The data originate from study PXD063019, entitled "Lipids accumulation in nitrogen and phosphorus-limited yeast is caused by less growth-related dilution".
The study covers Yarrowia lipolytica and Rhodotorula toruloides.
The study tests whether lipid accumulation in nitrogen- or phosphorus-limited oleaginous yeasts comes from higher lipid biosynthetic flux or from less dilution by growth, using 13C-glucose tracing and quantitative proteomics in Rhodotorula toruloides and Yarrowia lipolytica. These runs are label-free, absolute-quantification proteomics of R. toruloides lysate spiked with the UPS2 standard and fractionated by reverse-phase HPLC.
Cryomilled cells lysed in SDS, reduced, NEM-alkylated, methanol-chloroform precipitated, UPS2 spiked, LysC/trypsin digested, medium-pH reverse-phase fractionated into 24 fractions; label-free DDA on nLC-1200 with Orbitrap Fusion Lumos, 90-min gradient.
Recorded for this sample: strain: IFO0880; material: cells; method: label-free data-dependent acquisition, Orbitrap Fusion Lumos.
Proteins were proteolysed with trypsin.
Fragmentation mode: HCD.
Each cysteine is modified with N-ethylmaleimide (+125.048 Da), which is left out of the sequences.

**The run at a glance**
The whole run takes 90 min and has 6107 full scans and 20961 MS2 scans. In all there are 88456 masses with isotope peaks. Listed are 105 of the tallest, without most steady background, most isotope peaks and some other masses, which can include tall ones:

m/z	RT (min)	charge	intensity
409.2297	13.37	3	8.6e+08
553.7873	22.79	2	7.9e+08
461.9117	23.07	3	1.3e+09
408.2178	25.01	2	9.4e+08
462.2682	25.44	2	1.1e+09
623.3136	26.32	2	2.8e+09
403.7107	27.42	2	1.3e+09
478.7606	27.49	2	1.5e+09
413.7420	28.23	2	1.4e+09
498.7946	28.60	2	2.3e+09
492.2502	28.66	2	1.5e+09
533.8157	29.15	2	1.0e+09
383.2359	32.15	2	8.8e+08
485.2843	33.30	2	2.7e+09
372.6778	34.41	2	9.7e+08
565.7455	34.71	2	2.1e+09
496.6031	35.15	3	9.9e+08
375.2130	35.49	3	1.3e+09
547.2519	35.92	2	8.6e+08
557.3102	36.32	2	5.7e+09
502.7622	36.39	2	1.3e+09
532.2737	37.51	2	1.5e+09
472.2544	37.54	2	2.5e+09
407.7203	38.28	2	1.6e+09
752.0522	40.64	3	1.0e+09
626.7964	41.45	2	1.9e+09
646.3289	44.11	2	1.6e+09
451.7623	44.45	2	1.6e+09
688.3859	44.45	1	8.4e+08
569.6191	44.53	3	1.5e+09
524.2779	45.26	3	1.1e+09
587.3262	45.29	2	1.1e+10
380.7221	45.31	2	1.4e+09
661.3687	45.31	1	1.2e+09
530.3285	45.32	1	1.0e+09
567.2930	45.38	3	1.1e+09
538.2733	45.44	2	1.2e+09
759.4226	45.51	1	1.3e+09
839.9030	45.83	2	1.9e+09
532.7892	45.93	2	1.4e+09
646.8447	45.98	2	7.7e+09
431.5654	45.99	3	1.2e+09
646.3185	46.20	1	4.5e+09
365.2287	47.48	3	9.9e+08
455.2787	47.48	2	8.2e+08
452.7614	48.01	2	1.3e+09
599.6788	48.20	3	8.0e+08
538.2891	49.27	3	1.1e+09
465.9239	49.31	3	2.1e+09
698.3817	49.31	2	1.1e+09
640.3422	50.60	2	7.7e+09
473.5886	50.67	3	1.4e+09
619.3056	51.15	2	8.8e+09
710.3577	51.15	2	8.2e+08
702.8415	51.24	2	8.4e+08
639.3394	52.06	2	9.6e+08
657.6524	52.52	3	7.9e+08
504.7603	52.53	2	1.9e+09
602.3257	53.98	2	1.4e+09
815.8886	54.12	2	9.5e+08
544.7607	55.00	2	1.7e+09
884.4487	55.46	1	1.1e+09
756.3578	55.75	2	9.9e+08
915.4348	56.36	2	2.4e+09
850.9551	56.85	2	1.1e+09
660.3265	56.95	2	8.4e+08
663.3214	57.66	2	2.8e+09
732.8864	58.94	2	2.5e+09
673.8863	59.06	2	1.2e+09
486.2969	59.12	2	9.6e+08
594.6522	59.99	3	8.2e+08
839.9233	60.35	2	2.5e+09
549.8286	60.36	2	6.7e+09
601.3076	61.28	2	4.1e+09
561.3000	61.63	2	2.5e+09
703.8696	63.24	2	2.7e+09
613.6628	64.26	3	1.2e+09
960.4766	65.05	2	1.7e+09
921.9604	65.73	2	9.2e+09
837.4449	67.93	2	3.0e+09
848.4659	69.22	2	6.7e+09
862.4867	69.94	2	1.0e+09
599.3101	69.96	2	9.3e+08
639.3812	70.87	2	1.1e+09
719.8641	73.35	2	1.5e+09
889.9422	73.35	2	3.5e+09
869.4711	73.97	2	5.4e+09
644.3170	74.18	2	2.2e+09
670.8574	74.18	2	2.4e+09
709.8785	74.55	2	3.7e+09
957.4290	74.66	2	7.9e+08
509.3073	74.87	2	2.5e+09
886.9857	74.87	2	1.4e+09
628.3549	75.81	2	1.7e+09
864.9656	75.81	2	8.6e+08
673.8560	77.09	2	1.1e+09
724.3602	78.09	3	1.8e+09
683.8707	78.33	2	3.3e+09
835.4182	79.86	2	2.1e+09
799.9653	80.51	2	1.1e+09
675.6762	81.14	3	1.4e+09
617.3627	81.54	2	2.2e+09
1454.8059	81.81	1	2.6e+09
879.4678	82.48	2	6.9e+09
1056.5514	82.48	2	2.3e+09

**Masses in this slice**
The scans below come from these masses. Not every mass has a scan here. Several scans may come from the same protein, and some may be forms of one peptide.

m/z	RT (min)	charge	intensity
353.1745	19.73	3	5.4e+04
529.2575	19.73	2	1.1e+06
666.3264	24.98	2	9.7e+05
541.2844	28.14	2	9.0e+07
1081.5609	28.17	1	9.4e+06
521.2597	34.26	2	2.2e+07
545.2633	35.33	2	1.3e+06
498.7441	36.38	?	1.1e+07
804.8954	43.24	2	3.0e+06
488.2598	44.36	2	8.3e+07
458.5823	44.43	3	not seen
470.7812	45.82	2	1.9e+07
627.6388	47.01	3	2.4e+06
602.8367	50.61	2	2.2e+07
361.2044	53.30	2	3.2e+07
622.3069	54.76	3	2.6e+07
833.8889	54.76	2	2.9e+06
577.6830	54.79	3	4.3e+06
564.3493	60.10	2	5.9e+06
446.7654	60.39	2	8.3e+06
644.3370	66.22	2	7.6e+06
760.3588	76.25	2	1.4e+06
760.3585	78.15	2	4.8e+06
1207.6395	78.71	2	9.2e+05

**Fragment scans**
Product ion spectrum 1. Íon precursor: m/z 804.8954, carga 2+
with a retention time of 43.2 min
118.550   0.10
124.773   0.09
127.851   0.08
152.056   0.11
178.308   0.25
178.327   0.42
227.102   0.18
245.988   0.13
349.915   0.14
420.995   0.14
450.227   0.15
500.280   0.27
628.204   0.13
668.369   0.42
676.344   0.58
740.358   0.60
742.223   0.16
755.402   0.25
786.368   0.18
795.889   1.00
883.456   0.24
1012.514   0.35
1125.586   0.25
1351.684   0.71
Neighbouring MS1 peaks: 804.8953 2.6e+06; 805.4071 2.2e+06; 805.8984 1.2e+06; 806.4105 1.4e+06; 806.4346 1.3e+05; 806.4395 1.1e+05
Putative peptide: QEPELEQSPAPIDR (confidence 0.99)
Peak assignments:
500.280,y4
668.369,y6
755.402,y7
883.456,y8
1125.586,y10
1351.684,y12
676.344,y12++
795.889,p-H2O++
227.102,internal-EP

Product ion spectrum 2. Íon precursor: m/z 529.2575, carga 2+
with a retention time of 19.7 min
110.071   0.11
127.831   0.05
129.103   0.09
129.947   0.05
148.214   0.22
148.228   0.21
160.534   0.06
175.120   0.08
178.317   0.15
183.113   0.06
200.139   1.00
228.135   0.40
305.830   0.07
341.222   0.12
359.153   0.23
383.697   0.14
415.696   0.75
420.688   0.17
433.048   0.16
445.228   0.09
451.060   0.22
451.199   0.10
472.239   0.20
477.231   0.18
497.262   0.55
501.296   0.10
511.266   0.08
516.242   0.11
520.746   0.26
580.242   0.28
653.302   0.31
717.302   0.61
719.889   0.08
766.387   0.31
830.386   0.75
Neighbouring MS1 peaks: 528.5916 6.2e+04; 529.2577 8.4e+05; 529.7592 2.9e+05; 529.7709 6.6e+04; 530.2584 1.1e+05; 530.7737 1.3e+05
Putative peptide: NILHEM[Oxidation]ER (confidence 0.99)
Peak assignments:
175.120,y1
451.199,y3
580.242,y4
717.302,y5
359.153,y5++
830.386,y6
415.696,y6++
472.239,y7++
228.135,b2
341.222,b3
516.242,y4-CH4SO
653.302,y5-CH4SO
766.387,y6-CH4SO
383.697,y6-CH4SO++
200.139,a2
497.262,p-CH4SO++
520.746,p-NH3++
110.071,Imm-H

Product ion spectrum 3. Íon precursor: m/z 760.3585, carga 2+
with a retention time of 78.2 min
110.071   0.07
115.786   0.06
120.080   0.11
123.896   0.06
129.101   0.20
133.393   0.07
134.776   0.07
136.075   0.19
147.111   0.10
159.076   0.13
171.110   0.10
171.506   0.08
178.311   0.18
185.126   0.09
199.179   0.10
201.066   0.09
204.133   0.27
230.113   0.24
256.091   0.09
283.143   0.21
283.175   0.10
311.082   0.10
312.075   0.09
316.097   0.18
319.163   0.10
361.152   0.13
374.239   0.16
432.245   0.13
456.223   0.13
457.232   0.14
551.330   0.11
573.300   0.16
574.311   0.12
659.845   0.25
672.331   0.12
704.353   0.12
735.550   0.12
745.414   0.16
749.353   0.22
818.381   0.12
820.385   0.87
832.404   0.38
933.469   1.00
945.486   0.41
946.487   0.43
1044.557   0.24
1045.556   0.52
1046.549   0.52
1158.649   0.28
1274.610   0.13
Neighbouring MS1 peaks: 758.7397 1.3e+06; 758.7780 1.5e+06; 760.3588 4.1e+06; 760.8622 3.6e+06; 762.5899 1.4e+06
Putative peptide: GTSCILADEMGLGK (confidence 0.99)
Peak assignments:
147.111,y1
204.133,y2
374.239,y4
749.353,y7
820.385,y8
933.469,y9
1046.549,y10
1274.610,y11
159.076,b2
129.101,y1-H2O

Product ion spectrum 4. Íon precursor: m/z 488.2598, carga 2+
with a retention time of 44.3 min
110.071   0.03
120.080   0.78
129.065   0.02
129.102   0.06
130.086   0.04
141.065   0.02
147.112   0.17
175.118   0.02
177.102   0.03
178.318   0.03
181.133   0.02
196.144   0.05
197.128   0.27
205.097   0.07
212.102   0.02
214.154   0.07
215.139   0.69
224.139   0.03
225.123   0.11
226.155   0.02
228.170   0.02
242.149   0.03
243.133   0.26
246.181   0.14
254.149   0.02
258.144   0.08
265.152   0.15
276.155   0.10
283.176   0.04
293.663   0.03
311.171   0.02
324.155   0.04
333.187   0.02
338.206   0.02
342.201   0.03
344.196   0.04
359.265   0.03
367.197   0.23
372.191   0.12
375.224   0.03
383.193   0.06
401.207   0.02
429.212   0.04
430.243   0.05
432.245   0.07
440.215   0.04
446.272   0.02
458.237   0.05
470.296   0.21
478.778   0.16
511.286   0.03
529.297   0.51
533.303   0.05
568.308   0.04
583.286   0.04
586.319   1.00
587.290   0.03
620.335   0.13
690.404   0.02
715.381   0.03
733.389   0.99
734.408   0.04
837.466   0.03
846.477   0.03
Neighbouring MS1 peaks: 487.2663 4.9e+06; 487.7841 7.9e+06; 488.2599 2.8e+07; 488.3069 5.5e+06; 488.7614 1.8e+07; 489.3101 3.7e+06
Putative peptide: ELFGPGVEK (confidence 0.99)
Peak assignments:
147.112,y1
276.155,y2
375.224,y3
432.245,y4
529.297,y5
265.152,y5++
586.319,y6
293.663,y6++
733.389,y7
367.197,y7++
846.477,y8
243.133,b2
129.102,y1-H2O
130.086,y1-NH3
258.144,y2-H2O
511.286,y5-H2O
568.308,y6-H2O
715.381,y7-H2O
225.123,b2-H2O
372.191,b3-H2O
429.212,b4-H2O
583.286,b6-H2O
215.139,a2
177.102,internal-FG-CO
205.097,internal-FG
212.102,internal-GPG
254.149,internal-PGV
311.171,internal-GPGV
383.193,internal-PGVE
120.080,Imm-F
Looks chimeric with: QILSSLSAR (2+, m/z 487.78): y1 175.118, b2 242.149, y3 333.187, y4 446.272, y5 533.303, y6 620.335

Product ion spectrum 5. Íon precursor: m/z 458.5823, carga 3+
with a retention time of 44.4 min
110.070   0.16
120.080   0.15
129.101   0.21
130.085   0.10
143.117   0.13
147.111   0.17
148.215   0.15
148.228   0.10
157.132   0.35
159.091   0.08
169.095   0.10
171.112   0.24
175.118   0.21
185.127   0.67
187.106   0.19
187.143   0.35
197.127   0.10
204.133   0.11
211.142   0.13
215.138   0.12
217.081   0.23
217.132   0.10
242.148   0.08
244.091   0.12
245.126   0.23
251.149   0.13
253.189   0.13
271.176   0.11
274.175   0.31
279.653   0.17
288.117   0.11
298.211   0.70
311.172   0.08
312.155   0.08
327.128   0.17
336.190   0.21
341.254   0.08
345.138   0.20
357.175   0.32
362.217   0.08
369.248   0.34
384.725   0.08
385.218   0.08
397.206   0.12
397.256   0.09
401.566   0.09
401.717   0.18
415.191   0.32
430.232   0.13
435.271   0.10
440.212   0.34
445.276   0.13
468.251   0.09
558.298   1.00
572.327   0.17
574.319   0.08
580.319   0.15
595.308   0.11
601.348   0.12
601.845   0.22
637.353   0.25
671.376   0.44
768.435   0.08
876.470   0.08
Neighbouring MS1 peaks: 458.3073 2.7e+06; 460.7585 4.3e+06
Putative peptide: AIHLHMPEGAIGK (confidence 0.99)
Peak assignments:
147.111,y1
204.133,y2
445.276,y5
574.319,y6
671.376,y7
336.190,y7++
401.717,y8++
595.308,y11++
397.206,y11+++
185.127,b2
435.271,b4
572.327,b5
129.101,y1-H2O
130.085,y1-NH3
187.106,y2-NH3
157.132,a2
242.148,internal-GAI
110.070,Imm-H

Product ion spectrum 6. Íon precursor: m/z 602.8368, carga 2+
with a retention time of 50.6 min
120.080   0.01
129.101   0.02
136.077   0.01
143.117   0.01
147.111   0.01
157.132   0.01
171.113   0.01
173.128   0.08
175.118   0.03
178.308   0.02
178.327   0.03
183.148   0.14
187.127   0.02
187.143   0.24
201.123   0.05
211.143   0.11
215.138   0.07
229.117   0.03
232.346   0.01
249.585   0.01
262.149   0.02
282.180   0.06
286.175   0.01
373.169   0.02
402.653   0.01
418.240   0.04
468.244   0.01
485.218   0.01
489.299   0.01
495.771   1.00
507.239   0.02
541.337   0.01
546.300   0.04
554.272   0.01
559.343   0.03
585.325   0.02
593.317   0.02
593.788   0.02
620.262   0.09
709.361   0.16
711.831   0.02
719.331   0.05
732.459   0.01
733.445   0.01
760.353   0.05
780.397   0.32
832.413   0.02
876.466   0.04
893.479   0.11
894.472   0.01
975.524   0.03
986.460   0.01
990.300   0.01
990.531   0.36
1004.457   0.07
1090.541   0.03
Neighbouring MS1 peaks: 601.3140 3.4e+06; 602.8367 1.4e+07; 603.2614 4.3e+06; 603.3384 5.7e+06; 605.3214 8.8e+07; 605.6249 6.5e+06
Putative peptide: TLPLAYQGVSR (confidence 0.99)
Peak assignments:
175.118,y1
262.149,y2
418.240,y4
546.300,y5
709.361,y6
780.397,y7
893.479,y8
990.531,y9
495.771,y9++
215.138,b2
187.143,a2
183.148,internal-LP-CO
211.143,internal-LP
282.180,internal-PLA
136.077,Imm-Y

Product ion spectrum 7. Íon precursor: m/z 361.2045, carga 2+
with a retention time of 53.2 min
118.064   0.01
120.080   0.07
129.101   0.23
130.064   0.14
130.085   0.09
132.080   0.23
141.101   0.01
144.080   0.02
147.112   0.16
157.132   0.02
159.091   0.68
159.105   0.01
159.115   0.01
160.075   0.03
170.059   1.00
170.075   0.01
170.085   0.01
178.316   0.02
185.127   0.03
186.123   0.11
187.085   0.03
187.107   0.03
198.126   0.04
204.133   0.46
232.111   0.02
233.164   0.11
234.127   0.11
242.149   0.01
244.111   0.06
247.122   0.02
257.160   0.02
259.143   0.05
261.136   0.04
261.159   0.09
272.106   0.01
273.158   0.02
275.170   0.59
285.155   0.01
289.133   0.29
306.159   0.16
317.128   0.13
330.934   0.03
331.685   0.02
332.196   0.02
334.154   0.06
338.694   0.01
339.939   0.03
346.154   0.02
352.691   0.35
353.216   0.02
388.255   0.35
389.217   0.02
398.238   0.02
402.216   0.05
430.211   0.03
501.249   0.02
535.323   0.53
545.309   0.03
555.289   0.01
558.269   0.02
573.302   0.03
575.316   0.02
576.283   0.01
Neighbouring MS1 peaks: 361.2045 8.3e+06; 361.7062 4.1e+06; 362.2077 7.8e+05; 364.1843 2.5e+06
Putative peptide: no confident match

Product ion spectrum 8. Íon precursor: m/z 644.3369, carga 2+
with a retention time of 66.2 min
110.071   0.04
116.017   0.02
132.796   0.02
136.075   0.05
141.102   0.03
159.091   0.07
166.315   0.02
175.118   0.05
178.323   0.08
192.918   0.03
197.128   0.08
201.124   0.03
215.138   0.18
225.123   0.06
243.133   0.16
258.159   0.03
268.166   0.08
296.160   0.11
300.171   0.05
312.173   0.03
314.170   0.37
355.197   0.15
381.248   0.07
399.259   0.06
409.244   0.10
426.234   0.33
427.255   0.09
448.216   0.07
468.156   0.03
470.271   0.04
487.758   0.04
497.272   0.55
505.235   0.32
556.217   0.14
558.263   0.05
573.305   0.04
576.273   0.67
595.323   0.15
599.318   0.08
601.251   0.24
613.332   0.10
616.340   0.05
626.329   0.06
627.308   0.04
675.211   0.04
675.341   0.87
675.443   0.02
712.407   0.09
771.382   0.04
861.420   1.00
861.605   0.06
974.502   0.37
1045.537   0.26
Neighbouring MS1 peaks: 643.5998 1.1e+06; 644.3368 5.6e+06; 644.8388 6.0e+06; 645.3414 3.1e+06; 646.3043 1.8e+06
Putative peptide: ELALWVAGGSER (confidence 0.99)
Peak assignments:
175.118,y1
448.216,y4
505.235,y5
576.273,y6
675.341,y7
861.420,y8
974.502,y9
487.758,y9++
1045.537,y10
243.133,b2
314.170,b3
427.255,b4
613.332,b5
712.407,b6
558.263,y6-H2O
225.123,b2-H2O
296.160,b3-H2O
409.244,b4-H2O
595.323,b5-H2O
215.138,a2
399.259,a4
300.171,internal-LW
159.091,Imm-W

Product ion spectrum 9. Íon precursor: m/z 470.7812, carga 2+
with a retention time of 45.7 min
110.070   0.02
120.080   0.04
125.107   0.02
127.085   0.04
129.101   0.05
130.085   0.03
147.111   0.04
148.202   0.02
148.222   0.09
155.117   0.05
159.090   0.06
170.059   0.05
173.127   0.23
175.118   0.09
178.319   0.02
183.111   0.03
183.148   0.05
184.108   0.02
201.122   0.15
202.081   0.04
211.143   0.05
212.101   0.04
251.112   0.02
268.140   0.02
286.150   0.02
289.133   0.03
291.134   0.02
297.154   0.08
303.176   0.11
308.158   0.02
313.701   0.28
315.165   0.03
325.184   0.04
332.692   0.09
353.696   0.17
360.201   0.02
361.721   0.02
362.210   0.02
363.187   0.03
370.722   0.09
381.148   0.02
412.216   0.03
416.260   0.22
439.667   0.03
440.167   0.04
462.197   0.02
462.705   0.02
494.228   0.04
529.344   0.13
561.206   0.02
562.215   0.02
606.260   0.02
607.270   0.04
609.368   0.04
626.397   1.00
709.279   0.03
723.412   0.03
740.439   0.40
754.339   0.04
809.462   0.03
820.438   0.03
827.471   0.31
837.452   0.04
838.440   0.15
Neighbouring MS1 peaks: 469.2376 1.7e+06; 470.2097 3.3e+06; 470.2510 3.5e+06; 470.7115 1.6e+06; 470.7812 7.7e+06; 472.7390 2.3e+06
Putative peptide: LSNPLIQR (confidence 0.99)
Peak assignments:
175.118,y1
303.176,y2
416.260,y3
529.344,y4
626.397,y5
313.701,y5++
740.439,y6
370.722,y6++
827.471,y7
201.122,b2
315.165,b3
412.216,b4
286.150,y2-NH3
609.368,y5-NH3
723.412,y6-NH3
362.210,y6-NH3++
809.462,y7-H2O
183.111,b2-H2O
297.154,b3-H2O
173.127,a2
183.148,internal-PL-CO
184.108,internal-NP-CO
202.081,internal-SN
211.143,internal-PL
212.101,internal-NP
325.184,internal-NPL

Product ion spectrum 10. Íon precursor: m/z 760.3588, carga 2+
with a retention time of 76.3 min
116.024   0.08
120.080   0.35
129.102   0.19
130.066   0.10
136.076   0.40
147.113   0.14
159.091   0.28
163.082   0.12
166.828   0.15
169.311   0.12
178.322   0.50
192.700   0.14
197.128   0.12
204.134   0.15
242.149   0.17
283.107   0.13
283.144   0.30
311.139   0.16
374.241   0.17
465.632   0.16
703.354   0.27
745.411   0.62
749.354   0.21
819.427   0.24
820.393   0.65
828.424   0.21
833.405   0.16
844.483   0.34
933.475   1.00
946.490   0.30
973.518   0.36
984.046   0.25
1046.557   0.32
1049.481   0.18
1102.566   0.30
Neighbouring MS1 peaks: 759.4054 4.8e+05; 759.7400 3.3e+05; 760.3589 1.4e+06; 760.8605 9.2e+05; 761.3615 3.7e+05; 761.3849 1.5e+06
Same precursor as scan 3, but 2 min earlier. Shared peaks include that scan's y1, y2, y4, y7, y8, y9 and y10.
Putative peptide: GTSCILADEMGLGK (confidence 0.99)
Peak assignments:
147.113,y1
204.134,y2
374.241,y4
749.354,y7
820.393,y8
933.475,y9
1046.557,y10
129.102,y1-H2O

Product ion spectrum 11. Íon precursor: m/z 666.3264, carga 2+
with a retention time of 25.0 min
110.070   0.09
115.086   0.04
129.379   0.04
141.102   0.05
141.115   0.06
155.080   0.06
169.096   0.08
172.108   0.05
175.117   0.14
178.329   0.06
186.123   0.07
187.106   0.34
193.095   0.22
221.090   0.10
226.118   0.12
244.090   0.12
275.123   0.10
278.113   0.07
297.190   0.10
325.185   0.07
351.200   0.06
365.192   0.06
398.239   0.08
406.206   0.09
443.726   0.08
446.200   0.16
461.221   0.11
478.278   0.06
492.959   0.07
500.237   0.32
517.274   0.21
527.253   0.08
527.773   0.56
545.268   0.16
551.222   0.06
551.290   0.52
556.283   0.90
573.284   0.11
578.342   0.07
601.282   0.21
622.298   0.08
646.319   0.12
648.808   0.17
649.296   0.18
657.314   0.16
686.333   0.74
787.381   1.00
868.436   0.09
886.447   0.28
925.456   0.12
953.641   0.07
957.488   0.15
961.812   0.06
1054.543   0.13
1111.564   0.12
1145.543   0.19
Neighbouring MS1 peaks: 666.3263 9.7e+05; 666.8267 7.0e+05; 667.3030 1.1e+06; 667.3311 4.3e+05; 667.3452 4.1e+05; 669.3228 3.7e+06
Putative peptide: GYGPAVTPQHHPA (confidence 0.99)
Peak assignments:
187.106,y2
461.221,y4
686.333,y6
787.381,y7
886.447,y8
443.726,y8++
957.488,y9
1054.543,y10
527.773,y10++
1111.564,y11
556.283,y11++
221.090,b2
278.113,b3
446.200,b5
545.268,b6
646.319,b7
1145.543,b11
573.284,b11++
169.096,y2-H2O
868.436,y8-H2O
527.253,b6-H2O
193.095,a2
517.274,a6
657.314,p-H2O++
155.080,internal-GP
226.118,internal-PQ
275.123,internal-HH
325.185,internal-GPAV
500.237,internal-PQHH
110.070,Imm-H

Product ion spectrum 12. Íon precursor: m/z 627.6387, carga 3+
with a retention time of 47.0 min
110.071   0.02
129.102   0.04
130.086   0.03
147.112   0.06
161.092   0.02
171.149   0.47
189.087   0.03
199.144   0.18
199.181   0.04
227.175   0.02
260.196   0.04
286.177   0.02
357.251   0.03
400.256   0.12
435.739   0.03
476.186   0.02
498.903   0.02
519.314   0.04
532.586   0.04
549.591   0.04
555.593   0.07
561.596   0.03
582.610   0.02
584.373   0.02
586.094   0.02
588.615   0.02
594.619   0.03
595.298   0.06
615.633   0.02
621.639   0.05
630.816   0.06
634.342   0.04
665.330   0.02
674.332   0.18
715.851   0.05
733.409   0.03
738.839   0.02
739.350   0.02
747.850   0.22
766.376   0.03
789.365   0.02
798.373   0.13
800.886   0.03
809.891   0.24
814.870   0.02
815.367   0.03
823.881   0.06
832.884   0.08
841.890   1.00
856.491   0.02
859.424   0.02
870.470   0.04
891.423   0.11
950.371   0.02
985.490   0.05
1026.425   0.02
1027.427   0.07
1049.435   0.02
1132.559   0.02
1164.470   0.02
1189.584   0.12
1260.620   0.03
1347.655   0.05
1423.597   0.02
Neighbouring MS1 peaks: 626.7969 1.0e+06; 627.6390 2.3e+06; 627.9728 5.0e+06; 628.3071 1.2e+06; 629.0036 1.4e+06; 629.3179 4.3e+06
Putative peptide: VVSTM[Oxidation]SAGFDHVDTSALK (confidence 0.99)
Peak assignments:
147.112,y1
260.196,y2
519.314,y5
634.342,y6
733.409,y7
870.470,y8
435.739,y8++
985.490,y9
1132.559,y10
1189.584,y11
595.298,y11++
1260.620,y12
630.816,y12++
1347.655,y13
674.332,y13++
747.850,y14++
798.373,y15++
532.586,y15+++
841.890,y16++
561.596,y16+++
891.423,y17++
594.619,y17+++
199.144,b2
286.177,b3
129.102,y1-H2O
130.086,y1-NH3
400.256,y4-H2O
665.330,y13-H2O++
715.851,y14-CH4SO++
738.839,y14-H2O++
766.376,y15-CH4SO++
789.365,y15-H2O++
809.891,y16-CH4SO++
832.884,y16-H2O++
859.424,y17-CH4SO++
171.149,a2
621.639,p-H2O+++
161.092,internal-ST-CO
189.087,internal-ST
110.071,Imm-H

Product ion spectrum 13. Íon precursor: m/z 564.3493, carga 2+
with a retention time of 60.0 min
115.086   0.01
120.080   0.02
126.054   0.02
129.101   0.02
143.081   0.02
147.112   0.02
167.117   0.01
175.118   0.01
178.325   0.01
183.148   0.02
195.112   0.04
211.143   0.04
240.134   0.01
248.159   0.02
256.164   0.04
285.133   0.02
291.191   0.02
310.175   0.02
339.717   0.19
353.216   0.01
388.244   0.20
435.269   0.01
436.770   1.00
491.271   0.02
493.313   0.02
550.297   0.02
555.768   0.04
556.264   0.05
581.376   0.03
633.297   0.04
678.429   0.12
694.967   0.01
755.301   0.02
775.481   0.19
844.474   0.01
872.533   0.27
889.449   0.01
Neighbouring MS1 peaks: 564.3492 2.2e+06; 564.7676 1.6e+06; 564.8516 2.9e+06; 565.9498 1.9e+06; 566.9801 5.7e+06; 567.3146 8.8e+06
Putative peptide: AALPPPPIVPR (confidence 0.99)
Peak assignments:
175.118,y1
581.376,y5
291.191,y5++
678.429,y6
339.717,y6++
775.481,y7
388.244,y7++
872.533,y8
436.770,y8++
493.313,y9++
143.081,b2
256.164,b3
353.216,b4
115.086,a2
167.117,internal-PP-CO
183.148,internal-LP-CO
195.112,internal-PP
211.143,internal-LP

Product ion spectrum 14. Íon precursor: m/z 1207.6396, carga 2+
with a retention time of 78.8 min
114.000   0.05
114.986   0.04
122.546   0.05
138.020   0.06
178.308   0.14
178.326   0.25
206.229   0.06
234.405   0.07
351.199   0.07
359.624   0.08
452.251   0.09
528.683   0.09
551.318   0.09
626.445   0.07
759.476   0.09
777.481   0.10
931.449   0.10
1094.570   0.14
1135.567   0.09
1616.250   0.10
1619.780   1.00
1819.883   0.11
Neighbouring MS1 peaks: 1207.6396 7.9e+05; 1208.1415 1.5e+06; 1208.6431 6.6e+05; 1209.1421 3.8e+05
Putative peptide: LLPATVTVPVSSGGGFPASSPVMSR (confidence 0.60)
Peak assignments:
931.449,y9
1135.567,y11
1619.780,y17
1819.883,y19
1094.570,y23++
777.481,b8-H2O

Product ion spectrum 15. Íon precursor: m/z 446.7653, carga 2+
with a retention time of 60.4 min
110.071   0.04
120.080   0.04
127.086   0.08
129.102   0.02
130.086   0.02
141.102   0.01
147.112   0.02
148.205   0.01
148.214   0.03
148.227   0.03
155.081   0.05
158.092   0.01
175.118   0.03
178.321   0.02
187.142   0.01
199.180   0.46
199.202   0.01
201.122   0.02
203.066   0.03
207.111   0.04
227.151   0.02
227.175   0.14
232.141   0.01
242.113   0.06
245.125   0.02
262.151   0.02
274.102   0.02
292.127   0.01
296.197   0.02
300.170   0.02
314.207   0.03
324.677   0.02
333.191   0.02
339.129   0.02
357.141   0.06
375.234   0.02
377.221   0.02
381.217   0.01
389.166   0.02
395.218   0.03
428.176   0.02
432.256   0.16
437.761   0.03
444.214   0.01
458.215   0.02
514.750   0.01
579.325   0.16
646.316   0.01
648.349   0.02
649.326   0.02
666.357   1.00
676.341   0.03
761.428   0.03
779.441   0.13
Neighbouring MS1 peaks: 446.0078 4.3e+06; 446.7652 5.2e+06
Putative peptide: LLSFGISR (confidence 0.99)
Peak assignments:
175.118,y1
262.151,y2
375.234,y3
432.256,y4
579.325,y5
666.357,y6
779.441,y7
227.175,b2
314.207,b3
158.092,y1-NH3
245.125,y2-NH3
648.349,y6-H2O
649.326,y6-NH3
324.677,y6-H2O++
761.428,y7-H2O
381.217,y7-H2O++
296.197,b3-H2O
199.180,a2
437.761,p-H2O++
201.122,internal-LS
292.127,internal-SFG
120.080,Imm-F

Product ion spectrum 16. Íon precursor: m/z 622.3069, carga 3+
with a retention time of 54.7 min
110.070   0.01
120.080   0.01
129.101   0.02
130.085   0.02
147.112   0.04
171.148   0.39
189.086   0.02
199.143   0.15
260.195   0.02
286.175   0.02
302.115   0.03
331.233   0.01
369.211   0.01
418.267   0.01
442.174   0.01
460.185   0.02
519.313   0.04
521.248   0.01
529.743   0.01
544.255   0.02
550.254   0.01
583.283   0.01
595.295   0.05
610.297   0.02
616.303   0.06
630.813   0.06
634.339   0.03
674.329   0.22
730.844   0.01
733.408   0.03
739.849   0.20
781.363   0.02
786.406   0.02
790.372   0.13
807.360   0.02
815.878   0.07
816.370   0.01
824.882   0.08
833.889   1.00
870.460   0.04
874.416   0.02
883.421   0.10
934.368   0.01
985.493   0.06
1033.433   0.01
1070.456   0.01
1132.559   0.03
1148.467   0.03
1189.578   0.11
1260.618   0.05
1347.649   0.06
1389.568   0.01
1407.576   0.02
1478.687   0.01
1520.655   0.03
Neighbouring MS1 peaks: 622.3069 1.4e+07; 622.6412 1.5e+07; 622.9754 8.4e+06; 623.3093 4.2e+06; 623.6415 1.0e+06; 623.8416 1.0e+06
Against scan 12, the neutral mass is about 16.00 Da lighter. Recurring here: scan 12's y9, y10, y11, y11++, y12, y12++, y13 and y13++. Moved by the same mass, divided by the ion's charge: that scan's y14++ to 739.849, y15++ to 790.372, y16++ to 833.889, y17++ to 883.421.
Putative peptide: VVSTMSAGFDHVDTSALK (confidence 0.99)
Peak assignments:
147.112,y1
260.195,y2
331.233,y3
418.267,y4
519.313,y5
634.339,y6
733.408,y7
870.460,y8
985.493,y9
1132.559,y10
1189.578,y11
595.295,y11++
1260.618,y12
630.813,y12++
1347.649,y13
674.329,y13++
1478.687,y14
739.849,y14++
790.372,y15++
833.889,y16++
883.421,y17++
199.143,b2
286.175,b3
129.101,y1-H2O
130.085,y1-NH3
730.844,y14-H2O++
781.363,y15-H2O++
824.882,y16-H2O++
874.416,y17-H2O++
369.211,b4-H2O
171.148,a2
189.086,internal-ST
110.070,Imm-H
120.080,Imm-F

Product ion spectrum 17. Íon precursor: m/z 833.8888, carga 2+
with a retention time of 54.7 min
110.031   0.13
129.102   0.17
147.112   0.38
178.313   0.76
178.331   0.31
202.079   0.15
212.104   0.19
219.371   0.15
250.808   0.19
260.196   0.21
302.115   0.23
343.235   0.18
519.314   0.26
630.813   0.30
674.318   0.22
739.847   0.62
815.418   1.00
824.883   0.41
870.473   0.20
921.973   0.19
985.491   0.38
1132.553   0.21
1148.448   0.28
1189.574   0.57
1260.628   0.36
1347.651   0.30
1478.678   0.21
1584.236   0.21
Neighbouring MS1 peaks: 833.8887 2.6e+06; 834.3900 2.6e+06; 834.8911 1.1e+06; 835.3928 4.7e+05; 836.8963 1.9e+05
Against scan 16, this peptide measures about 198.14 Da lighter. The two peak together, so the shorter may have broken off the longer in the ion source. Recurring here: scan 16's y10, y11, y12, y12++, y13, y13++, y14 and y14++.
Putative peptide: STMSAGFDHVDTSALK (confidence 0.99)
Peak assignments:
147.112,y1
260.196,y2
519.314,y5
870.473,y8
985.491,y9
1132.553,y10
1189.574,y11
1260.628,y12
630.813,y12++
1347.651,y13
674.318,y13++
1478.678,y14
739.847,y14++
1148.448,b11
129.102,y1-H2O
302.115,b3-H2O
824.883,p-H2O++

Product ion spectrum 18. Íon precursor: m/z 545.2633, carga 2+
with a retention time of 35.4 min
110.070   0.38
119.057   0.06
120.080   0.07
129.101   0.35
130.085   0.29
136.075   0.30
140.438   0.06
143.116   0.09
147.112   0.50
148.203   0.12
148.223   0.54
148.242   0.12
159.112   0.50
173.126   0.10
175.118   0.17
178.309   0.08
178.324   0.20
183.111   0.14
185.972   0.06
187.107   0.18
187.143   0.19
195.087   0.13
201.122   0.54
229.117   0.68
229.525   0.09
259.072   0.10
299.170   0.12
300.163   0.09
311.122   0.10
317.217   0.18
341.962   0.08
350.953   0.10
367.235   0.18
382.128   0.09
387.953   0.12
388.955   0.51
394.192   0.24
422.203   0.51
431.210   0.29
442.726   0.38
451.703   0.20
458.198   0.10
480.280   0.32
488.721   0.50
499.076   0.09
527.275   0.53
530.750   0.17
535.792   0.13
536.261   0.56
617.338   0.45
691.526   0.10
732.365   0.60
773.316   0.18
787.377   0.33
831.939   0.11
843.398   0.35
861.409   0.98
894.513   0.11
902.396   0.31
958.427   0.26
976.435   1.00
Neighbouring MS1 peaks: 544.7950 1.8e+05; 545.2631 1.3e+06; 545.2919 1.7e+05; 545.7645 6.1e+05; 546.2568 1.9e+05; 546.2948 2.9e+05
Putative peptide: LDEDHYGLK (confidence 0.99)
Peak assignments:
147.112,y1
317.217,y3
480.280,y4
617.338,y5
732.365,y6
861.409,y7
431.210,y7++
976.435,y8
488.721,y8++
229.117,b2
773.316,b6
129.101,y1-H2O
130.085,y1-NH3
843.398,y7-H2O
422.203,y7-H2O++
958.427,y8-H2O
201.122,a2
536.261,p-H2O++
110.070,Imm-H
136.075,Imm-Y

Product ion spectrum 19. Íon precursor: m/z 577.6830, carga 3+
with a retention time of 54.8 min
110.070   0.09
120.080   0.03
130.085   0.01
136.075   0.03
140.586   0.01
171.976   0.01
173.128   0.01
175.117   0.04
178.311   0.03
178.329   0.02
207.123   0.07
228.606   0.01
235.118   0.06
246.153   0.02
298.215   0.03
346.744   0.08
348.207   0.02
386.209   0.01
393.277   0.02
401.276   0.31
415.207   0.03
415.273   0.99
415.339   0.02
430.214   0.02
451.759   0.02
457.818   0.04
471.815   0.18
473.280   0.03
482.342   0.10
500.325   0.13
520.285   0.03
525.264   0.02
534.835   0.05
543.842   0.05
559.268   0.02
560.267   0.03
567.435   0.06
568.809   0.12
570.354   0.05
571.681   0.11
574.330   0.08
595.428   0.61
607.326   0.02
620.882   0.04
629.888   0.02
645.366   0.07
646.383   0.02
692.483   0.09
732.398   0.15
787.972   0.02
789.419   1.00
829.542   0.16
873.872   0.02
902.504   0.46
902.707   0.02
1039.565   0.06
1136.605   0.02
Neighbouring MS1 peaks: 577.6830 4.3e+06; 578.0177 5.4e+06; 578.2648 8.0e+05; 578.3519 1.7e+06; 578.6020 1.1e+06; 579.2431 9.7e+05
Putative peptide: RIVLLPHIGSATVQAR (confidence 0.99)
Peak assignments:
175.117,y1
246.153,y2
473.280,y4
574.330,y5
645.366,y6
732.398,y7
789.419,y8
902.504,y9
451.759,y9++
1039.565,y10
520.285,y10++
1136.605,y11
568.809,y11++
787.972,y15++
482.342,b4
595.428,b5
298.215,b5++
692.483,b6
346.744,b6++
829.542,b7
415.273,b7++
471.815,b8++
500.325,b9++
543.842,b10++
629.888,b12++
386.209,y8-H2O++
534.835,b10-H2O++
570.354,b11-H2O++
620.882,b12-H2O++
567.435,a5
571.681,p-H2O+++
207.123,internal-PH-CO
235.118,internal-PH
110.070,Imm-H

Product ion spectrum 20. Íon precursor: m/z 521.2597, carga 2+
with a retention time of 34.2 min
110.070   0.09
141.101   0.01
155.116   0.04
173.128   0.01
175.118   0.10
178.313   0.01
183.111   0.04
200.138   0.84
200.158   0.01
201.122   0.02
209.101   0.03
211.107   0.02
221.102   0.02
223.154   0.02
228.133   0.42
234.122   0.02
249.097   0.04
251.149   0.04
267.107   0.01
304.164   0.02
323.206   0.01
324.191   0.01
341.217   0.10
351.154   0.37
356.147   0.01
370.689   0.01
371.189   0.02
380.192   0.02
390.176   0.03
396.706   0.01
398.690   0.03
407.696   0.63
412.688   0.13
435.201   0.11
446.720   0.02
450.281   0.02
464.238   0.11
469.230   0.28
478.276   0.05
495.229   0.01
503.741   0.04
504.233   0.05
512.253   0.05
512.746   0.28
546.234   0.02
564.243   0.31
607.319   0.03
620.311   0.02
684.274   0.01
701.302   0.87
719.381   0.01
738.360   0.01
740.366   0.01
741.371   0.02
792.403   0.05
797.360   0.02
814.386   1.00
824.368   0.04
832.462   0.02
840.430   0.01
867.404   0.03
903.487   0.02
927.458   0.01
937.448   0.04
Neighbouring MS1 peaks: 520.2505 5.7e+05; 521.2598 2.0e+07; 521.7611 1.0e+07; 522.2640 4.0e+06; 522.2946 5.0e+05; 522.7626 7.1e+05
Compared with scan 2, this peptide measures about 16.00 Da lighter. Recurring here: that scan's b2, b3 and y1. Moved by the same mass, divided by the ion's charge: that scan's y3 to 435.201, y4 to 564.243, y5 to 701.302, y5++ to 351.154, y6 to 814.386.
Putative peptide: NILHEMER (confidence 0.99)
Peak assignments:
175.118,y1
304.164,y2
435.201,y3
564.243,y4
701.302,y5
351.154,y5++
814.386,y6
407.696,y6++
464.238,y7++
228.133,b2
341.217,b3
478.276,b4
607.319,b5
738.360,b6
867.404,b7
546.234,y4-H2O
684.274,y5-NH3
797.360,y6-NH3
398.690,y6-H2O++
211.107,b2-NH3
323.206,b3-H2O
324.191,b3-NH3
200.138,a2
450.281,a4
512.253,p-H2O++
512.746,p-NH3++
223.154,internal-LH-CO
249.097,internal-HE-H2O
251.149,internal-LH
267.107,internal-HE
380.192,internal-LHE
110.070,Imm-H

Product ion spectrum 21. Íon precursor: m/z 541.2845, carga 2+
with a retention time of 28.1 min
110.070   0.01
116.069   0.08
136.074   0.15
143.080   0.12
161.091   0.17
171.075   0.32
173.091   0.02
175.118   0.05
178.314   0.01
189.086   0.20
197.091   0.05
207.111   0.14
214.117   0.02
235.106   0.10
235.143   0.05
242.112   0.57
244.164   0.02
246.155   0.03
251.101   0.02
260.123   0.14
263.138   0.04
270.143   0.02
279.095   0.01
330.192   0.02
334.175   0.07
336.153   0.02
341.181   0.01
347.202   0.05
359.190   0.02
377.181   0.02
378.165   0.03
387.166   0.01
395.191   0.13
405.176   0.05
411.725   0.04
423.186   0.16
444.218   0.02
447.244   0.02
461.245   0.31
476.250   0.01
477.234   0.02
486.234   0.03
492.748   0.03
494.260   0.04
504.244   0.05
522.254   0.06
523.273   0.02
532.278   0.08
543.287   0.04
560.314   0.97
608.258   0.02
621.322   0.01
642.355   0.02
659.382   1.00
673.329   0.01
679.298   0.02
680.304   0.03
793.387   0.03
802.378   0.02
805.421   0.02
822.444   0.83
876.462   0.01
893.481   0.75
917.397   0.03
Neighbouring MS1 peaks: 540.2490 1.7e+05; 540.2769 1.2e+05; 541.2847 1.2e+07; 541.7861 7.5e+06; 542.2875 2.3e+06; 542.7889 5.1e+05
Putative peptide: STAYVVNTAR (confidence 0.99)
Peak assignments:
175.118,y1
246.155,y2
347.202,y3
461.245,y4
560.314,y5
659.382,y6
330.192,y6++
822.444,y7
411.725,y7++
893.481,y8
447.244,y8++
189.086,b2
260.123,b3
423.186,b4
522.254,b5
621.322,b6
444.218,y4-NH3
543.287,y5-NH3
642.355,y6-NH3
805.421,y7-NH3
876.462,y8-NH3
171.075,b2-H2O
242.112,b3-H2O
405.176,b4-H2O
504.244,b5-H2O
161.091,a2
395.191,a4
494.260,a5
532.278,p-H2O++
173.091,internal-TA
207.111,internal-AY-CO
214.117,internal-VN
235.106,internal-AY
235.143,internal-YV-CO
263.138,internal-YV
334.175,internal-AYV
336.153,internal-TAY
476.250,internal-YVVN
136.074,Imm-Y

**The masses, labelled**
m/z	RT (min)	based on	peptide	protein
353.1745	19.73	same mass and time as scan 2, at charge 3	NILHEM[Oxidation]ER	BY PROTMAP: gi|342319080|gb|EGU11031.1| putative Microtubule-associated protein [Rhodotorula glutinis ATCC 204091] (A0A0K3CAH9)
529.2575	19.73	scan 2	NILHEM[Oxidation]ER	BY PROTMAP: gi|342319080|gb|EGU11031.1| putative Microtubule-associated protein [Rhodotorula glutinis ATCC 204091] (A0A0K3CAH9)
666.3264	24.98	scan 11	GYGPAVTPQHHPA	DNA helicase (A0A0K3C8U2)
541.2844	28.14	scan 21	STAYVVNTAR	Glyoxylate reductase (A0A2S9ZYM4)
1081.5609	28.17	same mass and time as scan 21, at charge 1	STAYVVNTAR	Glyoxylate reductase (A0A2S9ZYM4)
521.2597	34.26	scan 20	NILHEMER	BY PROTMAP: gi|342319080|gb|EGU11031.1| putative Microtubule-associated protein [Rhodotorula glutinis ATCC 204091] (A0A0K3CAH9)
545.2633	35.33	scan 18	LDEDHYGLK	Lon protease homolog, mitochondrial (A0A0K3C6Q9)
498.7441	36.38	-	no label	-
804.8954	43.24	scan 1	QEPELEQSPAPIDR	Lon protease homolog, mitochondrial (A0A0K3C6Q9)
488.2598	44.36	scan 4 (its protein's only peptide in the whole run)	ELFGPGVEK	Replication factor C subunit 5 (A0A2T0AAD0) (rests on one peptide)
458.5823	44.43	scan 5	AIHLHMPEGAIGK	Lon protease homolog, mitochondrial (A0A0K3C6Q9)
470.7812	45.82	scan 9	LSNPLIQR	PUB domain-containing protein (A0A2T0A6S7)
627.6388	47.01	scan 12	VVSTM[Oxidation]SAGFDHVDTSALK	Glyoxylate reductase (A0A2S9ZYM4)
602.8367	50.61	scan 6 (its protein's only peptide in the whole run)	TLPLAYQGVSR	RHTO0S18e01222g2_1 (A0A061BN53) (rests on one peptide)
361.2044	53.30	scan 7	no label	-
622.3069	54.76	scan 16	VVSTMSAGFDHVDTSALK	Glyoxylate reductase (A0A2S9ZYM4)
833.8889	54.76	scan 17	STMSAGFDHVDTSALK	Glyoxylate reductase (A0A2S9ZYM4)
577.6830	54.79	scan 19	RIVLLPHIGSATVQAR	Glyoxylate reductase (A0A2S9ZYM4)
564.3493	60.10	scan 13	AALPPPPIVPR	PUB domain-containing protein (A0A2T0A6S7)
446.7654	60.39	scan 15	LLSFGISR	Glyoxylate reductase (A0A2S9ZYM4)
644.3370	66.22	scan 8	ELALWVAGGSER	BY PROTMAP: gi|342319080|gb|EGU11031.1| putative Microtubule-associated protein [Rhodotorula glutinis ATCC 204091] (A0A0K3CAH9)
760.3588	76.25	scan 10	GTSCILADEMGLGK	DNA helicase (A0A0K3C8U2)
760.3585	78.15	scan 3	GTSCILADEMGLGK	DNA helicase (A0A0K3C8U2)
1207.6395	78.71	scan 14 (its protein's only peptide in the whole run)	LLPATVTVPVSSGGGFPASSPVMSR (uncertain)	RNA helicase (A0A0K3CK05), if the peptide is right (rests on one peptide)

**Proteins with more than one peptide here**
- Scans 1, 5 and 18: 3 peptides of Lon protease homolog, mitochondrial (FGENESH: predicted gene_1.188, A0A0K3C6Q9). These scans cover residues 354-367, 654-662 and 1091-1103 of its 1226 residues.
- Scans 2, 8 and 20: 2 peptides of BY PROTMAP: gi|342319080|gb|EGU11031.1| putative Microtubule-associated protein [Rhodotorula glutinis ATCC 204091] (FGENESH: predicted gene_3.180, A0A0K3CAH9). These scans cover residues 449-460 and 1139-1146 of its 1171 residues.
- Scans 3, 10 and 11: 2 peptides of DNA helicase (FGENESH: predicted gene_2.97, A0A0K3C8U2). These scans cover residues 358-370 and 716-729 of its 1311 residues.
- Scans 9 and 13: 2 peptides of PUB domain-containing protein (AAT19DRAFT_15183, A0A2T0A6S7). These scans cover residues 137-144 and 278-288 of its 363 residues.
- Scans 12, 15, 16, 17, 19 and 21: 5 peptides of Glyoxylate reductase (AAT19DRAFT_11036, A0A2S9ZYM4). These scans cover residues 83-100, 180-187, 259-268 and 311-326 of its 354 residues.